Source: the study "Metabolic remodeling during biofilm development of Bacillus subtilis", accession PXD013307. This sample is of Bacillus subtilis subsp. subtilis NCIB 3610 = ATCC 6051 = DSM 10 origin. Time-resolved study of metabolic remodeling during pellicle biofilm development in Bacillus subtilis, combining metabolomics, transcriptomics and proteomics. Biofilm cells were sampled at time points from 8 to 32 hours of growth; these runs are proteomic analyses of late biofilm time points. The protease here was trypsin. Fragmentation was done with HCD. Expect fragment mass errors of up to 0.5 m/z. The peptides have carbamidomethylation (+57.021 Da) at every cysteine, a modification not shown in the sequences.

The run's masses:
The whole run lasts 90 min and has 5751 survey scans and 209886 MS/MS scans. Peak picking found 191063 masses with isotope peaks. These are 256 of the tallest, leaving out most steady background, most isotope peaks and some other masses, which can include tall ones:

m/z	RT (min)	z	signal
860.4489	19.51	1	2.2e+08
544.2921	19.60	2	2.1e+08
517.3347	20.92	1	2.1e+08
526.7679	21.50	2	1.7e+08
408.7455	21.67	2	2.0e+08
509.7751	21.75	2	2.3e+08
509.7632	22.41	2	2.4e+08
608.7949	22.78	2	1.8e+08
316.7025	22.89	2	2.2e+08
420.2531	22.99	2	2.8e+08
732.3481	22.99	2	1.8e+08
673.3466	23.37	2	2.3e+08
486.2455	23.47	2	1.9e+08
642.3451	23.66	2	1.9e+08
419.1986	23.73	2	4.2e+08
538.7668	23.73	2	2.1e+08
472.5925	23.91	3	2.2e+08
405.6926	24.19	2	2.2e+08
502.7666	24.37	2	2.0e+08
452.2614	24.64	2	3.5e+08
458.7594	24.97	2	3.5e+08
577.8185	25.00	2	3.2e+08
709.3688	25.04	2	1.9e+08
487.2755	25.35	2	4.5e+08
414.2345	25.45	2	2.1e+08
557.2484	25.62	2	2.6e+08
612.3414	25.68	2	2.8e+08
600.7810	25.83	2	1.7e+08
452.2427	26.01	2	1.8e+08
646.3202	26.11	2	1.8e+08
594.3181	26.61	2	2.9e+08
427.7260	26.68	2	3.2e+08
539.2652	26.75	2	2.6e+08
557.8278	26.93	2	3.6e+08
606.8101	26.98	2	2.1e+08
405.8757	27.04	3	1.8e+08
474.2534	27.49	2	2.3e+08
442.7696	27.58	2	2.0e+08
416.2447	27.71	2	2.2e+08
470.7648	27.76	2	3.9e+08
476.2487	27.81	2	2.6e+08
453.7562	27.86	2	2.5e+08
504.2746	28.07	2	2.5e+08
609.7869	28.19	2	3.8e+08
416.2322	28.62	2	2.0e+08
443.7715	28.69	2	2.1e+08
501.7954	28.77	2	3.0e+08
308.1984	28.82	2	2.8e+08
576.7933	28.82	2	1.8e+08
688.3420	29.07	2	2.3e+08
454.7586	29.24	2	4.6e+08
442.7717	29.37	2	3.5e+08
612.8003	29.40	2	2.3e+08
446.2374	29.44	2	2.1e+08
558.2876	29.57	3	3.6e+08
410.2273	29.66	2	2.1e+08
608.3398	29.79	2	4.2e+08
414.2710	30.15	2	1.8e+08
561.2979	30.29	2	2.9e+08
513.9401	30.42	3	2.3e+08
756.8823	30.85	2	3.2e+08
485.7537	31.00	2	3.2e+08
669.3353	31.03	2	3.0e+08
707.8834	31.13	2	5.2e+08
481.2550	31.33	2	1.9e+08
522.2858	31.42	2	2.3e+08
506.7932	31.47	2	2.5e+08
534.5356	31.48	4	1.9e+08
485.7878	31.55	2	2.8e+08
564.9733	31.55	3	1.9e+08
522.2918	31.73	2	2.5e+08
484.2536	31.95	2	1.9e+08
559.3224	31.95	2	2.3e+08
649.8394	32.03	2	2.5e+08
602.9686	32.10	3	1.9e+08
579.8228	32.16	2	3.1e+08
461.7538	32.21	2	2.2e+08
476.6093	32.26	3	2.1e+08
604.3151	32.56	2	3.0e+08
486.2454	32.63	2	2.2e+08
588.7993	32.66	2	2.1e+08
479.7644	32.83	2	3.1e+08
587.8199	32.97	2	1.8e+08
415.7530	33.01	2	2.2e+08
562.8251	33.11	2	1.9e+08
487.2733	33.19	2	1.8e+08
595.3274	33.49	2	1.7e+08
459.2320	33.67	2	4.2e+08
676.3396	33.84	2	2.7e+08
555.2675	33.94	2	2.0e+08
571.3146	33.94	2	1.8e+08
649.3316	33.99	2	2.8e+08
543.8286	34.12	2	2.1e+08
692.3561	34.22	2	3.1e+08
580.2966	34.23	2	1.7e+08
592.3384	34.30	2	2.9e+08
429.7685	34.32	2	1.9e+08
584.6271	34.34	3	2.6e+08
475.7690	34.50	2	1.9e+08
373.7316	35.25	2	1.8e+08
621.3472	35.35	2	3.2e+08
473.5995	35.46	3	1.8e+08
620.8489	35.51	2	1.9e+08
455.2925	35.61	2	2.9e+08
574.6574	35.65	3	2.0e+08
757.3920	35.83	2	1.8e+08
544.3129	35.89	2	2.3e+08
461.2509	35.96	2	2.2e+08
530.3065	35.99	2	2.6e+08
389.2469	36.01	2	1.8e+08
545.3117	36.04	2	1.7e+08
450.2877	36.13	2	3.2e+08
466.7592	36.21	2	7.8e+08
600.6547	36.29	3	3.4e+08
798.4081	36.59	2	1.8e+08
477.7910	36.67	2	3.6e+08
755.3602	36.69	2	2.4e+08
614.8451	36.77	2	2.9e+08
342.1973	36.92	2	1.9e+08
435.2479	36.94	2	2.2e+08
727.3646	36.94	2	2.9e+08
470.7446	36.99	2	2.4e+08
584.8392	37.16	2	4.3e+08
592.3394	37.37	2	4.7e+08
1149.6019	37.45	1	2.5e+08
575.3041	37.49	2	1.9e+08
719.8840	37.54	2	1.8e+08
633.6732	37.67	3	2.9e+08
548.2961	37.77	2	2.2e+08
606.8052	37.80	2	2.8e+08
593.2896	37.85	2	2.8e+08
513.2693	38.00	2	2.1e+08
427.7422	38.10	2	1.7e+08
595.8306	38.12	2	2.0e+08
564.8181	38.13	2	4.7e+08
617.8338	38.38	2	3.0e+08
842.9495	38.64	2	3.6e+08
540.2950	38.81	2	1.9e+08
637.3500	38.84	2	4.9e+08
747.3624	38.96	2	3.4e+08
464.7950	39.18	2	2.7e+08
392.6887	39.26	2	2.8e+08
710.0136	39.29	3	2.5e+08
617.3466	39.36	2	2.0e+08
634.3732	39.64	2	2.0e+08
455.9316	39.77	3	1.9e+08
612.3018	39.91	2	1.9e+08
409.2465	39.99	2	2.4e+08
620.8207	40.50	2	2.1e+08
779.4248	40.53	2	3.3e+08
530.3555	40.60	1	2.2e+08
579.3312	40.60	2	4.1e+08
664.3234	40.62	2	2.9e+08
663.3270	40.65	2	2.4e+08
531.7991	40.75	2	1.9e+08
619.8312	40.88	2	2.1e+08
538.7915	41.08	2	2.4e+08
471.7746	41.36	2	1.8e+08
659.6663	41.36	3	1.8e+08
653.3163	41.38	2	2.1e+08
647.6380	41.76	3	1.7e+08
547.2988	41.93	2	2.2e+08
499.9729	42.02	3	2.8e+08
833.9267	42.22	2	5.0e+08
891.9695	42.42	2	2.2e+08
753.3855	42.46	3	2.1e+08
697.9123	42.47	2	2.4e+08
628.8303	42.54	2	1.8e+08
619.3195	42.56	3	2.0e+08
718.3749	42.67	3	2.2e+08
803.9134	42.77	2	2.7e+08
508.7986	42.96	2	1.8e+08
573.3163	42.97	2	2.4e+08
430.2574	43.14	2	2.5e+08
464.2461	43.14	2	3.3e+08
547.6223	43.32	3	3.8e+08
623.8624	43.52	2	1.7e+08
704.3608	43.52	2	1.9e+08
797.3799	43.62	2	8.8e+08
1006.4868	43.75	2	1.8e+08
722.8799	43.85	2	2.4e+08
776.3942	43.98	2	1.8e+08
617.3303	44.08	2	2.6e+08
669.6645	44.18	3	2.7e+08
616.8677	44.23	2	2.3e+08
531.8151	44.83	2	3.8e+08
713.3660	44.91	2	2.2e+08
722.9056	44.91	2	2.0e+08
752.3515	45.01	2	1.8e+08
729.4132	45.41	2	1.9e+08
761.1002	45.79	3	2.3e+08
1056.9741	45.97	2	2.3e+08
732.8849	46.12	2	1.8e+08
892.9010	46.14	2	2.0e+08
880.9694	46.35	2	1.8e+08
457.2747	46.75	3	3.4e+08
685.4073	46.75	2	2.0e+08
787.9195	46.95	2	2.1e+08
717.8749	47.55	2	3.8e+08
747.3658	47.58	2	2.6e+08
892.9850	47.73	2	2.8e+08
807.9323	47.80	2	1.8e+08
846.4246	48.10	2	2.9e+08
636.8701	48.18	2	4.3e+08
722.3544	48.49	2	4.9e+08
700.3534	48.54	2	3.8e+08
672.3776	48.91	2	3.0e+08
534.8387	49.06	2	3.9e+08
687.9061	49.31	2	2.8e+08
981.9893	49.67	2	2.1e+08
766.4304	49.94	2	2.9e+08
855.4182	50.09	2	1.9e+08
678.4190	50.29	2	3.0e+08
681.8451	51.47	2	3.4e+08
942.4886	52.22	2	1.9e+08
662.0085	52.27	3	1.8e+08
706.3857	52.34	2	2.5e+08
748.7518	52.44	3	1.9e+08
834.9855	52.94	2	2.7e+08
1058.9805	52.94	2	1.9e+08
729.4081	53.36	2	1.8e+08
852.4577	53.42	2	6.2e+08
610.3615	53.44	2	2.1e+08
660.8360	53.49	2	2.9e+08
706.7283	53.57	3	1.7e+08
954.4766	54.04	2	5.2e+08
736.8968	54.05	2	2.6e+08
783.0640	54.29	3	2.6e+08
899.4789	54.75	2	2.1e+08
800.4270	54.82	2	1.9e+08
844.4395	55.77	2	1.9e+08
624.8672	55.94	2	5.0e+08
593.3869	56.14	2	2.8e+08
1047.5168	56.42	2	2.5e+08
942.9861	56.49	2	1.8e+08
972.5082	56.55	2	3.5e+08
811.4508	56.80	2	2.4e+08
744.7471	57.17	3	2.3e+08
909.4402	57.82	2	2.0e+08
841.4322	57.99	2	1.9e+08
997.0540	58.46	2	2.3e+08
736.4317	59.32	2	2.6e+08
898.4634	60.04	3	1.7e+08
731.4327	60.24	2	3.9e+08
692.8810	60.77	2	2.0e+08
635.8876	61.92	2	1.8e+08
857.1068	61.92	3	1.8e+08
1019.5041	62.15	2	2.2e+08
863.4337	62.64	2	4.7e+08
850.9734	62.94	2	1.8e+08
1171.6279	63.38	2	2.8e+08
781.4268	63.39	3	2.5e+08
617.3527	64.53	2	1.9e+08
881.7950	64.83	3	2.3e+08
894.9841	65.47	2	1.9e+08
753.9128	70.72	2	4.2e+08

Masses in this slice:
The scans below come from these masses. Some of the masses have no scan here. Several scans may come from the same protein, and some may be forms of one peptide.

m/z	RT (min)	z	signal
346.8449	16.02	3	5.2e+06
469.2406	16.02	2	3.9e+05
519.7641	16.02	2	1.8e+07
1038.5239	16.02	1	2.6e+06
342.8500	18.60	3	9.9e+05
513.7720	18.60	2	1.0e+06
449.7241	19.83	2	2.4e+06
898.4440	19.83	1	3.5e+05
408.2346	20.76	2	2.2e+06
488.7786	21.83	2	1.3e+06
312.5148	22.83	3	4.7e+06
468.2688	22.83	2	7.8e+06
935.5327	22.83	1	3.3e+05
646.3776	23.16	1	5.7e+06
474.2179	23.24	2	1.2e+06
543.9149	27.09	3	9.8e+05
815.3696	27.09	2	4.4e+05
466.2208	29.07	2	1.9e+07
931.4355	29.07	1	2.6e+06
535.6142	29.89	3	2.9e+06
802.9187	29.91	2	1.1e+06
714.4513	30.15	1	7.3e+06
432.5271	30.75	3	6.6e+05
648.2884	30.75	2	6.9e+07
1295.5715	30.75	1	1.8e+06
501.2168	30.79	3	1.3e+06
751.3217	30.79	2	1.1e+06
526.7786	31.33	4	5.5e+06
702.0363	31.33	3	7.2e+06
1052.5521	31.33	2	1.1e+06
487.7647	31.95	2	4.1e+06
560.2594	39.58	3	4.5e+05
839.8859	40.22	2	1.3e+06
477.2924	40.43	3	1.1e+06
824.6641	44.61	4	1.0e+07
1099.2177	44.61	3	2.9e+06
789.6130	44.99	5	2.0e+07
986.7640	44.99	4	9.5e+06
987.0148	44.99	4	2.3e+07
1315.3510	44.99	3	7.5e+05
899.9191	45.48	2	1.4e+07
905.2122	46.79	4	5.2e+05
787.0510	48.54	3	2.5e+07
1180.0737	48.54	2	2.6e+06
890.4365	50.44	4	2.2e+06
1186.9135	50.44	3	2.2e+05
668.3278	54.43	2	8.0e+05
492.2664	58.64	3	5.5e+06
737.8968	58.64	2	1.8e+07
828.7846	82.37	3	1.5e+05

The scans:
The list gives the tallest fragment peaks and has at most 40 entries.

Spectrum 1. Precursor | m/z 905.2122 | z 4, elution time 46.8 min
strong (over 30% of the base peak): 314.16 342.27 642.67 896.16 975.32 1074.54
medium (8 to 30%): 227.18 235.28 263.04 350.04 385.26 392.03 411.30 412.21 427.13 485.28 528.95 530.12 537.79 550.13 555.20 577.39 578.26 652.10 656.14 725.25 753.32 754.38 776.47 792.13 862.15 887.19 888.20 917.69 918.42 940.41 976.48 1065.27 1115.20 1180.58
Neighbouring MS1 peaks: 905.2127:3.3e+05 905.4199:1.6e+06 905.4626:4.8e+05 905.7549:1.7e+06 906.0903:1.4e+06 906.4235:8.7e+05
Top candidate: PSELQTSGGGSDANVIAGHGIPTVNLAVGYEQIHTK, probability 0.90
Peak labels:
mz,ion
975.32,y8 or b21++
1074.54,y9
314.16,b3
385.26,y3
725.25,b7-H2O
537.79,y9++
427.13,b4
918.42,y7 or b20++
555.20,b5
940.41,y28+++
1180.58,b25++
656.14,b6

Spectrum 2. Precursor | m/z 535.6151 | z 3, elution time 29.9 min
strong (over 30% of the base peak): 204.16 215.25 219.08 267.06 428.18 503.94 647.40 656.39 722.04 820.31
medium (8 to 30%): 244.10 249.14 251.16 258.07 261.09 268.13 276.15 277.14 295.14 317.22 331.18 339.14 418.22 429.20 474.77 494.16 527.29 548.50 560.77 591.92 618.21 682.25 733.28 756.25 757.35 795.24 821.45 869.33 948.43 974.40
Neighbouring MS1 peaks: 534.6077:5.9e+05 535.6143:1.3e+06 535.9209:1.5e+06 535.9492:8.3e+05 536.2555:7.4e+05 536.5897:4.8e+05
Top candidate: EINEIHIAEQPPSK, probability 0.99
Peak labels:
mz,ion
428.18,y4
503.94,y9++
682.25,y12++
756.25,y7
429.20,y4 M+1
331.18,y3
869.33,y8
560.77,y10++
757.35,y7 M+1
339.14,b3-H2O

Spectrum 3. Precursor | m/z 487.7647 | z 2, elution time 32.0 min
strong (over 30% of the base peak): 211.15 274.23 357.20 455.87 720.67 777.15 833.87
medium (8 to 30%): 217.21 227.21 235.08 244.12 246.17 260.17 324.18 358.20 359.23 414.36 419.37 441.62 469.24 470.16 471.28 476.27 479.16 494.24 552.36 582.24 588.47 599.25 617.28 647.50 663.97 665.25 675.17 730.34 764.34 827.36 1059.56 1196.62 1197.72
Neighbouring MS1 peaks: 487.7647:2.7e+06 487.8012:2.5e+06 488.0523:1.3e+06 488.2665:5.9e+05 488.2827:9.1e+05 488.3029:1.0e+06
Top candidate: M[Oxidation]PIEELVK, probability 0.99
Peak labels:
mz,ion
414.36,y7++
599.25,y5-H2O
827.36,y7
730.34,y6
617.28,y5
470.16,y4-H2O or b4-NH3
246.17,y2
359.23,y3
469.24,b4-H2O

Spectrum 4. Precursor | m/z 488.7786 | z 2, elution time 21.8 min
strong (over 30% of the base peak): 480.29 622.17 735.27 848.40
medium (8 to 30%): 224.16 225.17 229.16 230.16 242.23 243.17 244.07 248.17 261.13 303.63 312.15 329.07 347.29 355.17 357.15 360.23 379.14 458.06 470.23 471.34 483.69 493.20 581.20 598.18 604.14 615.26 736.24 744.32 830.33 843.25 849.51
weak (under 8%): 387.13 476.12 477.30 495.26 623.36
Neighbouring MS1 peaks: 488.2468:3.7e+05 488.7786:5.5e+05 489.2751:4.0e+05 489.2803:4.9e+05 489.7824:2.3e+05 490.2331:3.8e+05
Top candidate: KLIENMTK, probability 0.99
Peak labels:
mz,ion
735.27,y6
848.40,y7
622.17,y5
736.24,y6 M+1
849.51,y7 M+1
493.20,y4
248.17,y2
242.23,b2
225.17,b2-NH3
224.16,b2-H2O
581.20,b5-NH3
830.33,b7
379.14,y3
355.17,b3
598.18,b5
623.36,y5 M+1
476.12,y4-NH3

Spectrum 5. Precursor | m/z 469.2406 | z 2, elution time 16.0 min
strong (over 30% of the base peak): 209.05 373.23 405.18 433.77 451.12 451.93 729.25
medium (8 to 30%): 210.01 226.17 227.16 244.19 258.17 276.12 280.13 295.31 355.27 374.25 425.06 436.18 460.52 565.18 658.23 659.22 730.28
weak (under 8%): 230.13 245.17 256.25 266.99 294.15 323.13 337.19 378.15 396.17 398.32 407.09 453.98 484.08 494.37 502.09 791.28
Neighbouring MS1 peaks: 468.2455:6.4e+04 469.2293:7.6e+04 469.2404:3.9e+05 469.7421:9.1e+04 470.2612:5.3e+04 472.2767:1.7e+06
Top candidate: AHAGVEPEK, probability 0.99
Peak labels:
mz,ion
209.05,b2
729.25,y7
373.23,y3
433.77,y8++
280.13,b3
658.23,y6
565.18,b6
460.52,precursor-H2O++
730.28,y7 M+1
374.25,y3 M+1
276.12,y2
436.18,b5
659.22,y6 M+1
258.17,y2-H2O
337.19,b4
502.09,y4
396.17,b8++
791.28,b8

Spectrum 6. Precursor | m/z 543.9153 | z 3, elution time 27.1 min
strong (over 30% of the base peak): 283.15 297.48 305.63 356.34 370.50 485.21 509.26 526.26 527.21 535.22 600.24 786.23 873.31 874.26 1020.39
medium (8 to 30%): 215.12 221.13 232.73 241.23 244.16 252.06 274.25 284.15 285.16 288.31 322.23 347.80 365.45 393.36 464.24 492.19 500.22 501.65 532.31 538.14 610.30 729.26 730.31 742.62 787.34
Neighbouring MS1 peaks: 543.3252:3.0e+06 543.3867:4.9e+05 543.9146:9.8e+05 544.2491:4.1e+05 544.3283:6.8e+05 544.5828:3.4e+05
Top candidate: KENHTFSGEDYFR, probability 0.99
Peak labels:
mz,ion
873.31,y7
485.21,y3
786.23,y6
600.24,y4
509.26,b4
305.63,b5++
1020.39,y8
874.26,y7 M+1
492.19,b4-NH3
538.14,precursor-H2O+++
729.26,y5
501.65,y8-H2O++ or y12+++
322.23,y2
787.34,y6 M+1
610.30,b5

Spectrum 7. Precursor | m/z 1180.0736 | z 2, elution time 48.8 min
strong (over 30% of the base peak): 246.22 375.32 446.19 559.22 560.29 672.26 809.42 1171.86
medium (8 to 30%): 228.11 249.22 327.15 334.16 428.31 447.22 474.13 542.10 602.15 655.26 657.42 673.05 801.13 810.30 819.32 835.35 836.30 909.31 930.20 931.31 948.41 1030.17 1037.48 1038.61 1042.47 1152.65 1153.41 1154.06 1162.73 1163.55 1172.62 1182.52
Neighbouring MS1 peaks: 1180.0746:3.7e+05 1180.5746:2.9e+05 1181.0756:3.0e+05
Top candidate: FEGGTQTNIVCDEVHILAEAR, probability 0.99
Peak labels:
mz,ion
559.22,y5
809.42,y7
446.19,y4
246.22,y2
375.32,y3
1171.86,precursor-NH3++
560.29,y5 M+1
672.26,y6
810.30,y7 M+1
948.41,b9
1037.48,y9
447.22,y4 M+1
602.15,b6-H2O
1152.65,y10
835.35,b8
249.22,a2
228.11,y2-H2O
334.16,b3
474.13,b5-H2O
655.26,y6-NH3

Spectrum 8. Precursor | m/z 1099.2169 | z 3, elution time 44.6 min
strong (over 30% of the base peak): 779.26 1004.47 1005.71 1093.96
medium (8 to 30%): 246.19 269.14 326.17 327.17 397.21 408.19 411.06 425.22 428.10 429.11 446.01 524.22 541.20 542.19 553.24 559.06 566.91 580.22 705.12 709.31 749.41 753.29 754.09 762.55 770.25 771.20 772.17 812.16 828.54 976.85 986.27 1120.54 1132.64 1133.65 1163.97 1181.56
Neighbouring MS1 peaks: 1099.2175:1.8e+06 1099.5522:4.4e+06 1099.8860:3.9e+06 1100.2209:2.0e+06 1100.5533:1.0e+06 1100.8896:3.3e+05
Top candidate: QTDTIYFTSHMDTVVPGNGVKPVVENGYVK, probability 0.90
Peak labels:
mz,ion
779.26,y15++
1004.47,y9
429.11,b4-NH3
1132.64,y10
542.19,b5-NH3
446.01,b4
428.10,b4-H2O
246.19,y2
580.22,y5
566.91,y10++
1133.65,y10 M+1
541.20,b5-H2O
1163.97,y22++
828.54,y16++
1120.54,y21++
986.27,y19++
709.31,y6
559.06,b5

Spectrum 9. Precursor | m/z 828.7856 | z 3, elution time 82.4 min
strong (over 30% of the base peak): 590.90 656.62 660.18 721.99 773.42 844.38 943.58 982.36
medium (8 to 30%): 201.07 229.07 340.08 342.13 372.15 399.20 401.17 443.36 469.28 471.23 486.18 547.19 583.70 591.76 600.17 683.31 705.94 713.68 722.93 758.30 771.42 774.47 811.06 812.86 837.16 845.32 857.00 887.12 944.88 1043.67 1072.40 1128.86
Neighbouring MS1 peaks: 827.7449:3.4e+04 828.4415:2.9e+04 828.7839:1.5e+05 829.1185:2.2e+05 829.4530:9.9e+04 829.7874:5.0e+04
Top candidate: MPIEELVK[Butyryl]TAEMVVAIIEEAAK, probability 0.75 / anything else, probability 0.25
Peak labels:
mz,ion
656.62,b11++
943.58,y9
844.38,y8
721.99,b12++
773.42,y7
660.18,y6
342.13,b3
201.07,a2 or y2-NH3
845.32,y8 M+1
1072.40,y19++
471.23,b4
547.19,y5
837.16,y15++
1128.86,y20++
771.42,b13++
600.17,b5
229.07,b2
774.47,y7 M+1
401.17,y4-NH3

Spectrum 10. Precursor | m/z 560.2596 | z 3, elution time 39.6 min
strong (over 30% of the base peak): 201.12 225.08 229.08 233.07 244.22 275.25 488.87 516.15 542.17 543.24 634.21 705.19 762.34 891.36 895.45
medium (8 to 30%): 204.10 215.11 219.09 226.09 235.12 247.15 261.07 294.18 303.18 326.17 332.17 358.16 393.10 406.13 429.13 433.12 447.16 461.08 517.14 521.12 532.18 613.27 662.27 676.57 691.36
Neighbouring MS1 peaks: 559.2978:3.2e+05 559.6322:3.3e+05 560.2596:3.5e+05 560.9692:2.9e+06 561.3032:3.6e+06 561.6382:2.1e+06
Top candidate: SMITASYGYALDSDGK, probability 0.99
Peak labels:
mz,ion
634.21,y6
705.19,y7
521.12,y5
332.17,b3
406.13,y4
261.07,y5++
219.09,b2
433.12,b4
204.10,y2

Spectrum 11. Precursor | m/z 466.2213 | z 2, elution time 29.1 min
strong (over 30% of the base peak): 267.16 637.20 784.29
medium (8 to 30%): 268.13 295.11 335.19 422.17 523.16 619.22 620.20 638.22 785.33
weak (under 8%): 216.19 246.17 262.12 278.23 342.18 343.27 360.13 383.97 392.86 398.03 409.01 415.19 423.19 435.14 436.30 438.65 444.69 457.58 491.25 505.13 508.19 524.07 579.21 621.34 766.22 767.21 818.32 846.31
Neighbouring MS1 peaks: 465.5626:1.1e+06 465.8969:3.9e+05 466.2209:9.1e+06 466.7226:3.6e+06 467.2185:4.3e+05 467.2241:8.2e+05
Top candidate: FFNTSGMK, probability 0.99
Peak labels:
mz,ion
637.20,y6
267.16,a2
784.29,y7
523.16,y5
422.17,y4
620.20,y6-NH3
638.22,y6 M+1
335.19,y3
785.33,b7
295.11,b2
619.22,y6-H2O
278.23,y2
621.34,y6-NH3 M+1
262.12,y5++
766.22,y7-H2O
524.07,y5 M+1
409.01,b3
423.19,y4 M+1
505.13,y5-H2O
579.21,b5-H2O

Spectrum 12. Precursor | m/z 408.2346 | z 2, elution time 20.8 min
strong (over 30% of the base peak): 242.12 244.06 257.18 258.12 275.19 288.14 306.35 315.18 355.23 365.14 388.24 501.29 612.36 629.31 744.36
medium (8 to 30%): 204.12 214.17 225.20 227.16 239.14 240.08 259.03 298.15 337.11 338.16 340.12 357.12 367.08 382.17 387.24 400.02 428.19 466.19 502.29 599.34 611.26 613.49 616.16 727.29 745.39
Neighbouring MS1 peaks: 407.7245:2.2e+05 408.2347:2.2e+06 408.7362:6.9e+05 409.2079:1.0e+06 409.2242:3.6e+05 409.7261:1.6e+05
Top candidate: ADQLIQK, probability 0.99
Peak labels:
mz,ion
501.29,y4
388.24,y3
629.31,y5
315.18,b3 or y5++
275.19,y2
257.18,y2-H2O
744.36,y6
428.19,b4
298.15,b3-NH3
502.29,y4 M+1
745.39,y6 M+1

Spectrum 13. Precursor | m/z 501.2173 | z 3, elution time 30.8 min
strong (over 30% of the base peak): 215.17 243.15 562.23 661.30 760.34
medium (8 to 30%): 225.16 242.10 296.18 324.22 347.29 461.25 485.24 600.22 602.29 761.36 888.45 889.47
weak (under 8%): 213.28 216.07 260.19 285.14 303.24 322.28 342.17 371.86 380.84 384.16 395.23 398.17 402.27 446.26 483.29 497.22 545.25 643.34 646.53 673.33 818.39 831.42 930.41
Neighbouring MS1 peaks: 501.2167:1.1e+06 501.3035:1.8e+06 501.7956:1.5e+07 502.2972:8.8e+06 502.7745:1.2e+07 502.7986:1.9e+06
Compared with scan 6, this peptide measures about 128.09 Da lighter. Shared peaks include that scan's y2, y3 and y4.
Top candidate: ENHTFSGEDYFR, probability 0.90
Peak labels:
mz,ion
243.15,y3++
600.22,y4
242.10,b4++
485.24,y3
322.28,y2

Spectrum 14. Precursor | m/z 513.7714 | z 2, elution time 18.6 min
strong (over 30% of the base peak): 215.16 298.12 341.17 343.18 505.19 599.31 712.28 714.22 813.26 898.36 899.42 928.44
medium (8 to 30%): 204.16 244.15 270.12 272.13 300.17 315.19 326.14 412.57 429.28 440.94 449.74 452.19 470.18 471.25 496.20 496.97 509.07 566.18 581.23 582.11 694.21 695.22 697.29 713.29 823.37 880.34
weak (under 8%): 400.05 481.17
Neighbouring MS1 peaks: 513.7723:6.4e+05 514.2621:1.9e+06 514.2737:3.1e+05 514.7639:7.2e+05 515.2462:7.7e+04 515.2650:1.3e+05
Top candidate: KWLEEHGK, probability 0.99
Peak labels:
mz,ion
898.36,y7
712.28,y6
599.31,y5
505.19,precursor-H2O++
341.17,y3
298.12,b2-NH3
899.42,y7 M+1
204.16,y2
470.18,y4
713.29,y6 M+1
315.19,b2
880.34,b7
449.74,y7++
581.23,y5-H2O
452.19,y4-H2O
823.37,b6
300.17,y5++
400.05,a3

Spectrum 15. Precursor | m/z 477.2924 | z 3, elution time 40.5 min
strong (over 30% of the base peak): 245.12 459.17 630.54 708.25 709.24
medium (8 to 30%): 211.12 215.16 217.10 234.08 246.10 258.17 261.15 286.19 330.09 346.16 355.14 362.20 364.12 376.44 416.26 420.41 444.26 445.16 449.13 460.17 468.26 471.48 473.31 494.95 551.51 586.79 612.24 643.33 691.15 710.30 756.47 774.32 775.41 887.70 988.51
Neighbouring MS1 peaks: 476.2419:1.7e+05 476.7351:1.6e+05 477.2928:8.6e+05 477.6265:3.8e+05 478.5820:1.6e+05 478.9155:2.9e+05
Top candidate: no confident match

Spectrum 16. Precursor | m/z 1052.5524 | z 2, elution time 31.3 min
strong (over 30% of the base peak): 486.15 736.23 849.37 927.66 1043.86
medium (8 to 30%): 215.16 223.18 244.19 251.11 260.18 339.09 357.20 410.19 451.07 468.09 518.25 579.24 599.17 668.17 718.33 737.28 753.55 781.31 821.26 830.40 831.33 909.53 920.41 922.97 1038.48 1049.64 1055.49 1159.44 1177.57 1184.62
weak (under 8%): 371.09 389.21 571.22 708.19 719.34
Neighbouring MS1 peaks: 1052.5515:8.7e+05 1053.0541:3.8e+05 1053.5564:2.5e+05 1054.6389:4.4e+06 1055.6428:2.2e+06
Compared with scan 2, this peptide measures about 499.27 Da heavier. Moved by the same mass, divided by the ion's charge: that scan's y3 to 830.40 (y7 here), y4 to 927.66 (y8 here), y9++ to 753.55 (y13++ here).
Top candidate: EINEIHIAEQPPSKEELK, probability 0.99
Peak labels:
mz,ion
927.66,y8
736.23,b6
486.15,b4
849.37,b7
1043.86,precursor-H2O++
1177.57,b10
468.09,b4-H2O
357.20,b3
1038.48,y9-NH3
339.09,b3-H2O
599.17,b5
753.55,y13++
920.41,b8
737.28,b6 M+1
718.33,b6-H2O
830.40,y7
1184.62,y10
518.25,y4
909.53,y8-H2O
215.16,a2
1159.44,b10-H2O
260.18,y2
1055.49,y9
571.22,a5
708.19,a6
389.21,y3
371.09,y3-H2O

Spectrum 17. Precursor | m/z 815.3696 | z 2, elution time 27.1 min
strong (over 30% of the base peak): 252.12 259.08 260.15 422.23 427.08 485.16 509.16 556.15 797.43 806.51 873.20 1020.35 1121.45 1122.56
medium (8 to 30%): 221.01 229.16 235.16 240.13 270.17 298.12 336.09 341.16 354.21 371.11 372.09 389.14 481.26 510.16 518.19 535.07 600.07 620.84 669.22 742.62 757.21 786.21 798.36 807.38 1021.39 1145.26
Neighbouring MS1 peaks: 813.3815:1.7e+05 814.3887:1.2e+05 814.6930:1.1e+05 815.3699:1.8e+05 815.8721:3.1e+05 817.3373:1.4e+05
The same neutral mass as scan 6, at another charge and at about the same time. The peaks in common include that scan's b4, y3, y4, y6, y7 and y8.
Top candidate: KENHTFSGEDYFR, probability 0.99
Peak labels:
mz,ion
1121.45,y9
485.16,y3
1020.35,y8
873.20,y7
806.51,precursor-H2O++
1122.56,y9 M+1
509.16,b4
481.26,a4
620.84,y10-H2O++
1021.39,y8 M+1
240.13,b2-H2O
786.21,y6
354.21,b3-H2O
372.09,b3
600.07,y4
1145.26,b10
757.21,b6

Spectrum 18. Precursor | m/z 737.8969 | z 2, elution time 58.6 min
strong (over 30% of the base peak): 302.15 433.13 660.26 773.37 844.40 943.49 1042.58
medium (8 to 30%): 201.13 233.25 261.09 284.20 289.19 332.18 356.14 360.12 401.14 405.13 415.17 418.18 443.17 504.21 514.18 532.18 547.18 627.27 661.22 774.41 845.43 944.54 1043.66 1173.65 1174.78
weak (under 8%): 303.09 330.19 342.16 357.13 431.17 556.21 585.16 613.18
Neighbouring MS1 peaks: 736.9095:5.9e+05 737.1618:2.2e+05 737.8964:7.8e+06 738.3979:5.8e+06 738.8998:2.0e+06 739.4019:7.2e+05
Top candidate: TAEMVVAIIEEAAK, probability 0.99
Peak labels:
mz,ion
943.49,y9
302.15,b3
844.40,y8
1042.58,y10
433.13,b4
773.37,y7
660.26,y6
944.54,y9 M+1
1173.65,y11
514.18,b5-H2O
532.18,b5
547.18,y5
845.43,y8 M+1
1043.66,y10 M+1
418.18,y4
401.14,y4-NH3
415.17,b4-H2O
504.21,a5
1174.78,y11 M+1
289.19,y3
284.20,b3-H2O
661.22,y6 M+1
201.13,y2-NH3
405.13,a4
774.41,y7 M+1
613.18,b6-H2O

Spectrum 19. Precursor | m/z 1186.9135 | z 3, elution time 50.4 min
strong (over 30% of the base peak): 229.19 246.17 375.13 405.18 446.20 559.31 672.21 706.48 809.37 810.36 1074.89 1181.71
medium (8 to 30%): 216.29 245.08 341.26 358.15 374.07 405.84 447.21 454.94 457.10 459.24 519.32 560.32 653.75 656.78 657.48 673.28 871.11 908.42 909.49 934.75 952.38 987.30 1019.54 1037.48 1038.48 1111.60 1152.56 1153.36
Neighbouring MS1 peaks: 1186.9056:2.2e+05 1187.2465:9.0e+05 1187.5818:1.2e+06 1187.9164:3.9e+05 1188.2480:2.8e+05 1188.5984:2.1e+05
Relative to scan 7, this peptide measures about 1199.59 Da heavier. Shared peaks include that scan's y2, y3, y4, y5, y7, y9 and y10.
Top candidate: IDEETTANIGRFEGGTQTNIVCDEVHILAEAR, probability 0.90
Peak labels:
mz,ion
559.31,y5
246.17,y2
809.37,y7
446.20,y4
375.13,y3
405.18,y7++
810.36,y7 M+1
706.48,y12++
229.19,b2
1074.89,b20++
358.15,b3
1038.48,b28+++
952.38,b18-NH3++ or b18-H2O++
447.21,y4 M+1
1152.56,y10
560.32,y5 M+1
656.78,y11++
908.42,y8
519.32,y9++
454.94,y8++
1037.48,y9
1019.54,y9-H2O
909.49,y8 M+1
987.30,b9
934.75,y16++

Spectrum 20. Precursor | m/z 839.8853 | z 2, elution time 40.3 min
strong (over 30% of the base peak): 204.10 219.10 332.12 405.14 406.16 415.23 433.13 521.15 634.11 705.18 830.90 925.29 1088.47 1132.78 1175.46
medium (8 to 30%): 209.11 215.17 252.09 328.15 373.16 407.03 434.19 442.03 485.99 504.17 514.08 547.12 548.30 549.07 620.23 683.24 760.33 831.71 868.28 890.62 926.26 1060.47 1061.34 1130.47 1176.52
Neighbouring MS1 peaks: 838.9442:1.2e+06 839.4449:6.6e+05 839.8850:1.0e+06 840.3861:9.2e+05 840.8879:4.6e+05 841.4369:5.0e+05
The same neutral mass as scan 10, in a different charge state. Shared peaks include scan 10's b2, b3, b4, y2, y4, y5, y6 and y7.
Top candidate: SMITASYGYALDSDGK, probability 0.99
Peak labels:
mz,ion
219.10,b2
925.29,y9
521.15,y5
406.16,y4
705.18,y7
433.13,b4
1175.46,y11
830.90,precursor-H2O++
634.11,y6
405.14,a4
1088.47,y10
204.10,y2
415.23,b4-H2O
332.12,b3
926.26,y9 M+1
434.19,b4 M+1
407.03,y4 M+1
868.28,y8
504.17,b5
1176.52,y11 M+1
1130.47,a11

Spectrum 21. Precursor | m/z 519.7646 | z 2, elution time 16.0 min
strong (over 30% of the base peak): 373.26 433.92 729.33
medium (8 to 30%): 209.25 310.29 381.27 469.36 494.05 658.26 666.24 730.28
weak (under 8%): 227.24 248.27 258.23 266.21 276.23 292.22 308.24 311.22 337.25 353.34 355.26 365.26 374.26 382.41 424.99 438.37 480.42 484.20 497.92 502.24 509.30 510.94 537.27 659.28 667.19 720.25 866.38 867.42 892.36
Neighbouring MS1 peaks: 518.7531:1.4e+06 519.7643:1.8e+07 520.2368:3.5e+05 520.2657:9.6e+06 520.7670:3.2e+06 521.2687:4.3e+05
Compared with scan 5, this peptide measures about 101.05 Da heavier. The two peak together, so the shorter may have broken off the longer in the ion source. Shared peaks include scan 5's y2, y3, y4, y6, y7 and y8++. Shifted by that mass: scan 5's b2 to 310.29 (b3 here), b3 to 381.27 (b4 here), b4 to 438.37 (b5 here), b5 to 537.27 (b6 here), b6 to 666.24 (b7 here).
Top candidate: TAHAGVEPEK, probability 0.99
Peak labels:
mz,ion
433.92,y8++
373.26,y3
729.33,y7
310.29,b3
658.26,y6
666.24,b7
469.36,y9++
381.27,b4
730.28,y7 M+1
866.38,y8
510.94,precursor-H2O++
276.23,y2
537.27,b6
659.28,y6 M+1
438.37,b5
892.36,b9
502.24,y4
374.26,y3 M+1
484.20,y4-H2O
667.19,b7 M+1
382.41,b4 M+1
258.23,y2-H2O
355.26,y3-H2O
365.26,y7++
867.42,y8 M+1
509.30,a6

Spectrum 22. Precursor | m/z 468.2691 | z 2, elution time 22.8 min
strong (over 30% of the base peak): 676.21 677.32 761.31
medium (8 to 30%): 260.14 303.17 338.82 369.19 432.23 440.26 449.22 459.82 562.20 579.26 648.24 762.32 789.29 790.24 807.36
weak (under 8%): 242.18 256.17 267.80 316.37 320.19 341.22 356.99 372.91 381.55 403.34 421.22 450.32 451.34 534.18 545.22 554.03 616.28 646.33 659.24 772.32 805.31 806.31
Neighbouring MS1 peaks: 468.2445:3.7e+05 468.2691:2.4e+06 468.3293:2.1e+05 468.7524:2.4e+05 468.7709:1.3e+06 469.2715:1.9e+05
Top candidate: YRELNLK, probability 0.99
Peak labels:
mz,ion
676.21,b5
677.32,b5 M+1
789.29,b6
338.82,b5++
562.20,b4
260.14,y2
303.17,b2-NH3
449.22,b3
790.24,b6 M+1
432.23,b3-NH3
648.24,a5
320.19,b2
534.18,a4
659.24,b5-NH3
545.22,b4-NH3
616.28,y5
242.18,y2-H2O
421.22,a3

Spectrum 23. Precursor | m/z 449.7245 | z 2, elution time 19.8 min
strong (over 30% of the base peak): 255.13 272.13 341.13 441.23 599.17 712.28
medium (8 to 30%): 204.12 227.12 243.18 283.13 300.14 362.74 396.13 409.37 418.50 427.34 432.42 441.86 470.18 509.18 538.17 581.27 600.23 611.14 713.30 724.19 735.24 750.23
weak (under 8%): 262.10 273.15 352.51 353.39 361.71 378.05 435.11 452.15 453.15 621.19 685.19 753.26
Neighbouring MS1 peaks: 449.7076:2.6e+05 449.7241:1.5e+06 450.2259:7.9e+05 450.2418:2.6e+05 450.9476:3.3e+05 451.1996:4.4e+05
Compared with scan 14, this peptide measures about 128.09 Da lighter. Recurring here: that scan's y2, y3, y4, y5 and y6.
Top candidate: WLEEHGK, probability 0.99
Peak labels:
mz,ion
599.17,y5
712.28,y6
272.13,a2
341.13,y3
470.18,y4
713.30,y6 M+1
600.23,y5 M+1
204.12,y2
300.14,b2
452.15,y4-H2O

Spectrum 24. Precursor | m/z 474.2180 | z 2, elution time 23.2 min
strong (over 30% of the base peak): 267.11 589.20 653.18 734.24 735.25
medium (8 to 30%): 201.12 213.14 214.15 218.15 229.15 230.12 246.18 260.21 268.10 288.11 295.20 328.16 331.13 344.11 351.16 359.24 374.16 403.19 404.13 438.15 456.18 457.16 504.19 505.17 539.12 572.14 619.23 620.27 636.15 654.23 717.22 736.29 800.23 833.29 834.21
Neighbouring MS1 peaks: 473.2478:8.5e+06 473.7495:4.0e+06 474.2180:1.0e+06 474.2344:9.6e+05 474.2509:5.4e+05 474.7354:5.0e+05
Compared with scan 11, the neutral mass is about 15.99 Da heavier. Recurring here: that scan's b2. Moved by the same mass: scan 11's y3 to 351.16, y4 to 438.15, y5 to 539.12, y6 to 653.18, y7 to 800.23.
Top candidate: FFNTSGM[Oxidation]K, probability 0.99
Peak labels:
mz,ion
267.11,a2
653.18,y6
800.23,y7
295.20,b2
438.15,y4
539.12,y5
351.16,y3
636.15,b6-H2O or y6-NH3

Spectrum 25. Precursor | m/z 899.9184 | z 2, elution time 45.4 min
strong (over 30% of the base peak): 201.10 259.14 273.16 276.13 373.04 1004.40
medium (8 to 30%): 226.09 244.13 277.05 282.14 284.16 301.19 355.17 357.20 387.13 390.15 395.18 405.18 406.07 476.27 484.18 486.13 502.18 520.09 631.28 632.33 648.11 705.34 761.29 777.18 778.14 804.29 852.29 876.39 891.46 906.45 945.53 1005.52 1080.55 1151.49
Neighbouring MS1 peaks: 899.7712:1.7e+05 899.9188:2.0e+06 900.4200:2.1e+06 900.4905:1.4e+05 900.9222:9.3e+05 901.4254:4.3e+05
Top candidate: VTVGFKEDQFEENWA, probability 0.99
Peak labels:
mz,ion
276.13,y2
201.10,b2
373.04,y3-NH3
1004.40,b9
282.14,b3-H2O
705.34,b12++
1151.49,b10
876.39,b8
777.18,y6-H2O
648.11,y5
761.29,b7
486.13,b5-H2O
476.27,a5
357.20,b4
502.18,y4-NH3
1005.52,b9 M+1
390.15,y3

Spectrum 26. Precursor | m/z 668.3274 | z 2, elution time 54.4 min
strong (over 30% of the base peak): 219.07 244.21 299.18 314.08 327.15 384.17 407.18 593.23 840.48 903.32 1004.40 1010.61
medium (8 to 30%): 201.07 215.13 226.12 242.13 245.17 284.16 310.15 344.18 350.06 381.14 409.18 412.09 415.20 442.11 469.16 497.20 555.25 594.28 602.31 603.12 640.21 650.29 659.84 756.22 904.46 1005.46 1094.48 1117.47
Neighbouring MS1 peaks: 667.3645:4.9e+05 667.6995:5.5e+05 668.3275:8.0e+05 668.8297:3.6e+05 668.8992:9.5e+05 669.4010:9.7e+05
Top candidate: MSLTFYWYPK, probability 0.99
Peak labels:
mz,ion
244.21,y2
314.08,b3-H2O
407.18,y3
903.32,y6
219.07,b2
1004.40,y7
593.23,y4
756.22,y5
201.07,b2-H2O
1117.47,y8
226.12,y2-H2O
1005.46,y7 M+1
904.46,y6 M+1
415.20,b4-H2O

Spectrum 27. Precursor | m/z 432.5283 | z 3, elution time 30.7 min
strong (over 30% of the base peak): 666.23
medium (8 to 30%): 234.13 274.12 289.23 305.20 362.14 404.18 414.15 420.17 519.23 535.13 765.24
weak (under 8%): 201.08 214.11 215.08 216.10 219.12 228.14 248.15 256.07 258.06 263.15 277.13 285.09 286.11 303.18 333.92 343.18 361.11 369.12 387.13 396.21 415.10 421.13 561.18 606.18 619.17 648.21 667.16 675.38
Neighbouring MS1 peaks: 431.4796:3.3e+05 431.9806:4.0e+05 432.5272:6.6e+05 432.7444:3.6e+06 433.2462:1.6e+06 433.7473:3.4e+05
Top candidate: AAFEEAAADMGGR, probability 0.90
Peak labels:
mz,ion
420.17,y4
289.23,y3
535.13,y5
606.18,y6
421.13,y4 M+1
619.17,b6
214.11,y2-H2O
561.18,b12++

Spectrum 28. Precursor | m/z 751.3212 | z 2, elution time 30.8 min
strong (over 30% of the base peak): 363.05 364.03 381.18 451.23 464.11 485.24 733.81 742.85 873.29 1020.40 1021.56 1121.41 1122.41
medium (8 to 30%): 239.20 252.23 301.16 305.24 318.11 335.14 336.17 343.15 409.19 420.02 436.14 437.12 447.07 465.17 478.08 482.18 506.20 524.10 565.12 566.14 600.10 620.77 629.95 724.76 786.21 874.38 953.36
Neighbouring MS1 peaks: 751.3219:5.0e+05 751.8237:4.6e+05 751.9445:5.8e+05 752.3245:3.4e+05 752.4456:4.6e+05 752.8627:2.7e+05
Compared with scan 6, this peptide measures about 128.10 Da lighter. Shared peaks include that scan's y3, y4, y6, y7 and y8. Shifted by that mass: that scan's b4 to 381.18 (b3 here), b5 to 482.18 (b4 here).
Top candidate: ENHTFSGEDYFR, probability 0.99
Peak labels:
mz,ion
1020.40,y8
1121.41,y9
485.24,y3
873.29,y7
381.18,b3
363.05,b3-H2O
464.11,b4-H2O
1021.56,y8 M+1
1122.41,y9 M+1
620.77,y10-H2O++
629.95,y10++
786.21,y6
482.18,b4
600.10,y4
874.38,y7 M+1
437.12,y7++

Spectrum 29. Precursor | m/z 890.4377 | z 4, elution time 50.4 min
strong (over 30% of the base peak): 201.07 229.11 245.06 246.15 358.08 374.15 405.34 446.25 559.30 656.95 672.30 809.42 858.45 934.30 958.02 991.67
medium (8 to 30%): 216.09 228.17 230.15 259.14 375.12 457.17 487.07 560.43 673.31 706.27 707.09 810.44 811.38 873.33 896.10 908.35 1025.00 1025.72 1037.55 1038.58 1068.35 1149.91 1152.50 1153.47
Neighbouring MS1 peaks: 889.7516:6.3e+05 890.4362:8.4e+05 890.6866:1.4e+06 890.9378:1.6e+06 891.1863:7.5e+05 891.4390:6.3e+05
The same neutral mass as scan 19, in a different charge state and at about the same time. The peaks in common include that scan's y5, y7, y7++, y8, y9, y10, y12++ and y16++.
Top candidate: IDEETTANIGRFEGGTQTNIVCDEVHILAEAR, probability 0.99
Peak labels:
mz,ion
229.11,b2
559.30,y5
246.15,y2
809.42,y7
672.30,y6
405.34,y7++
656.95,y11++ or y17+++
858.45,y23+++
446.25,y4
934.30,y16++
358.08,b3
201.07,a2
706.27,y12++
810.44,y7 M+1
375.12,y3
1152.50,y10
896.10,y24+++
560.43,y5 M+1
1037.55,y9
908.35,y8
1025.00,y28+++
673.31,y6 M+1
487.07,b4
1038.58,y9 M+1
1153.47,y10 M+1
228.17,y2-H2O

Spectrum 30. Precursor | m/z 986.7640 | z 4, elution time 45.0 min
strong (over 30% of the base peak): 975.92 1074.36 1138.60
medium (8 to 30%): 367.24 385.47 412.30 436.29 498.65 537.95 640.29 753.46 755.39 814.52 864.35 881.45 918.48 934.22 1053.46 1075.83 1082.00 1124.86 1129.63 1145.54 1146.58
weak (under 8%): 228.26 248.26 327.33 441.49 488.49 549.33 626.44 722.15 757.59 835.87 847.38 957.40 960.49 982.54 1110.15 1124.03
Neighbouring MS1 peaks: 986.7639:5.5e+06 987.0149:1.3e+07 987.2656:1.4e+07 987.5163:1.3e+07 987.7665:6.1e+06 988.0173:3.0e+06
Compared with scan 1, the neutral mass is about 326.21 Da heavier. The peaks in common include scan 1's y3, y9 and y9++. Moved by the same mass: scan 1's b3 to 640.29 (b6 here), b4 to 753.46 (b7 here), b5 to 881.45 (b8 here), b6 to 982.54 (b9 here).
Top candidate: IGRPSELQTSGGGSDANVIAGHGIPTVNLAVGYEQIHTK, probability 0.99
Peak labels:
mz,ion
1074.36,y9
1082.00,b23++
385.47,y3
864.35,b18++ or b8-NH3
1145.54,y10
814.52,b17++
934.22,b29+++ or y28-H2O+++
1146.58,y10 M+1
918.48,y7
881.45,b8
1053.46,y20++ or b22++
753.46,b7
755.39,y6
537.95,y9++
367.24,y3-H2O
640.29,b6
722.15,b15++
488.49,y8++
327.33,b3
957.40,y8-H2O
441.49,b8++
757.59,b16++
982.54,b9
248.26,y2
626.44,y5

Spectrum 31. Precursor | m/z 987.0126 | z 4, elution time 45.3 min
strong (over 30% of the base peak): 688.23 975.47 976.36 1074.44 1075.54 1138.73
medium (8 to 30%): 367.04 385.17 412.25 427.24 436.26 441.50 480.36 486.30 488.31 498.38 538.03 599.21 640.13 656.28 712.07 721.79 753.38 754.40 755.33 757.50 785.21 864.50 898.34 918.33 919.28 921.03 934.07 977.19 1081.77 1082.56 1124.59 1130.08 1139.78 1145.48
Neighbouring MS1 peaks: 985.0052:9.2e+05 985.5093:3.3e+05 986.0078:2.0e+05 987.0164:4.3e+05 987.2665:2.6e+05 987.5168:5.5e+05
Against scan 30, this peptide measures about 0.99 Da heavier. The peaks in common include scan 30's b8++, b16++, y3, y7, y8++, y9, y9++ and y10.
Top candidate: IGRPSELQTSGGGSDAN[Deamidated]VIAGHGIPTVNLAVGYEQIHTK, probability 0.55 / IGRPSELQ[Deamidated]TSGGGSDANVIAGHGIPTVNLAVGYEQIHTK, probability 0.10 / IGRPSELQTSGGGSDANVIAGHGIPTVNLAVGYEQIHTK isolated at M+1, probability 0.10 / IGRPSELQTSGGGSDANVIAGHGIPTVN[Deamidated]LAVGYEQIHTK, probability 0.05 / anything else, probability 0.20
Peak labels under the best match:
mz,ion
1138.73,b24++
975.47,y8
1074.44,y9
385.17,y3
864.50,b18++ or b8-NH3
441.50,b8++
1145.48,y10
498.38,y4
488.31,y8++
721.79,b15++ or b23+++
918.33,y7
753.38,b7
640.13,b6
921.03,b19++
757.50,b16++
538.03,y9++

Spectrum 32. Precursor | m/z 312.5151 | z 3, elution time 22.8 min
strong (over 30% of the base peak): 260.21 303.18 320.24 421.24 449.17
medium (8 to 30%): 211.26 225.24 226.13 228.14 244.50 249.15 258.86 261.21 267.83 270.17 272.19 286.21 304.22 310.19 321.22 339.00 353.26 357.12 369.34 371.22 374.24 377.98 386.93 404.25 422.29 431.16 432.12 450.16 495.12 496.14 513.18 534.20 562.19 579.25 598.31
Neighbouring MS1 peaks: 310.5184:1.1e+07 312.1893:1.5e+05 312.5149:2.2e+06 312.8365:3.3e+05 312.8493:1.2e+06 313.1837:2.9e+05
The same neutral mass as scan 22, at another charge and at about the same time. Shared peaks include scan 22's b2, b3, b4, b5++ and y2.
Top candidate: YRELNLK, probability 0.90
Peak labels:
mz,ion
303.18,b2-NH3
449.17,b3
320.24,b2
421.24,a3
260.21,y2
374.24,y3
450.16,b3 M+1
339.00,b5++
225.24,b3++
562.19,b4
244.50,y4++

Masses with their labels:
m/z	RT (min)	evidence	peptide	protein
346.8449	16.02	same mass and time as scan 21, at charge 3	TAHAGVEPEK	yqjE
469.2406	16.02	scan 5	AHAGVEPEK	yqjE
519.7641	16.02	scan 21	TAHAGVEPEK	yqjE
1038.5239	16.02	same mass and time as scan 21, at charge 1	TAHAGVEPEK	yqjE
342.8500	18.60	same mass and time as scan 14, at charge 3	KWLEEHGK	yusI
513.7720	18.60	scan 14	KWLEEHGK	yusI
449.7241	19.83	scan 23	WLEEHGK	yusI
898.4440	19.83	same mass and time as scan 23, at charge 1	WLEEHGK	yusI
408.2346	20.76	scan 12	ADQLIQK	sdpC
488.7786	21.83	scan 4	KLIENMTK	sdpC
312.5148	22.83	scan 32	YRELNLK	yusI
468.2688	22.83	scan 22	YRELNLK	yusI
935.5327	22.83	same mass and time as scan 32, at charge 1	YRELNLK	yusI
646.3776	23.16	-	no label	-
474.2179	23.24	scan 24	FFNTSGM[Oxidation]K	yusI
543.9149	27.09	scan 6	KENHTFSGEDYFR	sdpC
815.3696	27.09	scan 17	KENHTFSGEDYFR	sdpC
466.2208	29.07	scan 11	FFNTSGMK	yusI
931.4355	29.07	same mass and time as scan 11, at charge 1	FFNTSGMK	yusI
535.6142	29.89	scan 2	EINEIHIAEQPPSK	yusI
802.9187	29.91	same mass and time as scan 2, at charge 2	EINEIHIAEQPPSK	yusI
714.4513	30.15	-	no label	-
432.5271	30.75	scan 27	AAFEEAAADMGGR	yqjE
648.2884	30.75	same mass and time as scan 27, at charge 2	AAFEEAAADMGGR	yqjE
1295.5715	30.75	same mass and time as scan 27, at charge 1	AAFEEAAADMGGR	yqjE
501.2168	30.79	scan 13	ENHTFSGEDYFR	sdpC
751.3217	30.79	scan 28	ENHTFSGEDYFR	sdpC
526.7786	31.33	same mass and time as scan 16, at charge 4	EINEIHIAEQPPSKEELK	yusI
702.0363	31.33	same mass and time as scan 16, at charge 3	EINEIHIAEQPPSKEELK	yusI
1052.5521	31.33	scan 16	EINEIHIAEQPPSKEELK	yusI
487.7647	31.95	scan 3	M[Oxidation]PIEELVK	yqjE
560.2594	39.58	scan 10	SMITASYGYALDSDGK	yqjE
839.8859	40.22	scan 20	SMITASYGYALDSDGK	yqjE
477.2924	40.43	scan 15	no label	-
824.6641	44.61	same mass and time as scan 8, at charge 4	QTDTIYFTSHMDTVVPGNGVKPVVENGYVK	yqjE
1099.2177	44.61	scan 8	QTDTIYFTSHMDTVVPGNGVKPVVENGYVK	yqjE
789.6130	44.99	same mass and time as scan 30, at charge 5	IGRPSELQTSGGGSDANVIAGHGIPTVNLAVGYEQIHTK	yqjE
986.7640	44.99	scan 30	IGRPSELQTSGGGSDANVIAGHGIPTVNLAVGYEQIHTK	yqjE
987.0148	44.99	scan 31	IGRPSELQTSGGGSDAN[Deamidated]VIAGHGIPTVNLAVGYEQIHTK (uncertain)	yqjE, if the peptide is right
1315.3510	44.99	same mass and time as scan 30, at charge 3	IGRPSELQTSGGGSDANVIAGHGIPTVNLAVGYEQIHTK	yqjE
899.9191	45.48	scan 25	VTVGFKEDQFEENWA	yusI
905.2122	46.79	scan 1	PSELQTSGGGSDANVIAGHGIPTVNLAVGYEQIHTK	yqjE
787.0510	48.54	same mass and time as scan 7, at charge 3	FEGGTQTNIVCDEVHILAEAR	yqjE
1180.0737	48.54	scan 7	FEGGTQTNIVCDEVHILAEAR	yqjE
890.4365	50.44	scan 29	IDEETTANIGRFEGGTQTNIVCDEVHILAEAR	yqjE
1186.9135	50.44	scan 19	IDEETTANIGRFEGGTQTNIVCDEVHILAEAR	yqjE
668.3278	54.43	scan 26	MSLTFYWYPK	yusI
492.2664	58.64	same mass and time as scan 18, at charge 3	TAEMVVAIIEEAAK	yqjE
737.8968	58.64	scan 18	TAEMVVAIIEEAAK	yqjE
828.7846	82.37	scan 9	MPIEELVK[Butyryl]TAEMVVAIIEEAAK (uncertain)	yqjE, if the peptide is right

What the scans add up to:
- Scans 1, 3, 5, 7, 8, 10, 18, 19, 20, 21, 27, 29 and 30: 11 peptides of Uncharacterized protein YqjE (yqjE, P54542). These scans cover residues 67-96, 152-167, 189-198, 218-249, 265-277, 308-346 and 350-371 of its 371 residues. Scans 9 and 31 may belong here too.
- Scans 2, 11, 14, 16, 22, 23, 24, 25, 26 and 32: 8 peptides of Uncharacterized protein YusI (yusI, O32175). These scans cover residues 1-10, 19-44, 57-71 and 104-118 of its 118 residues.
- Scans 4, 6, 12, 13, 17 and 28: 4 peptides of Sporulation delaying protein C (sdpC, O34344). These scans cover residues 33-45 and 108-122 of its 203 residues.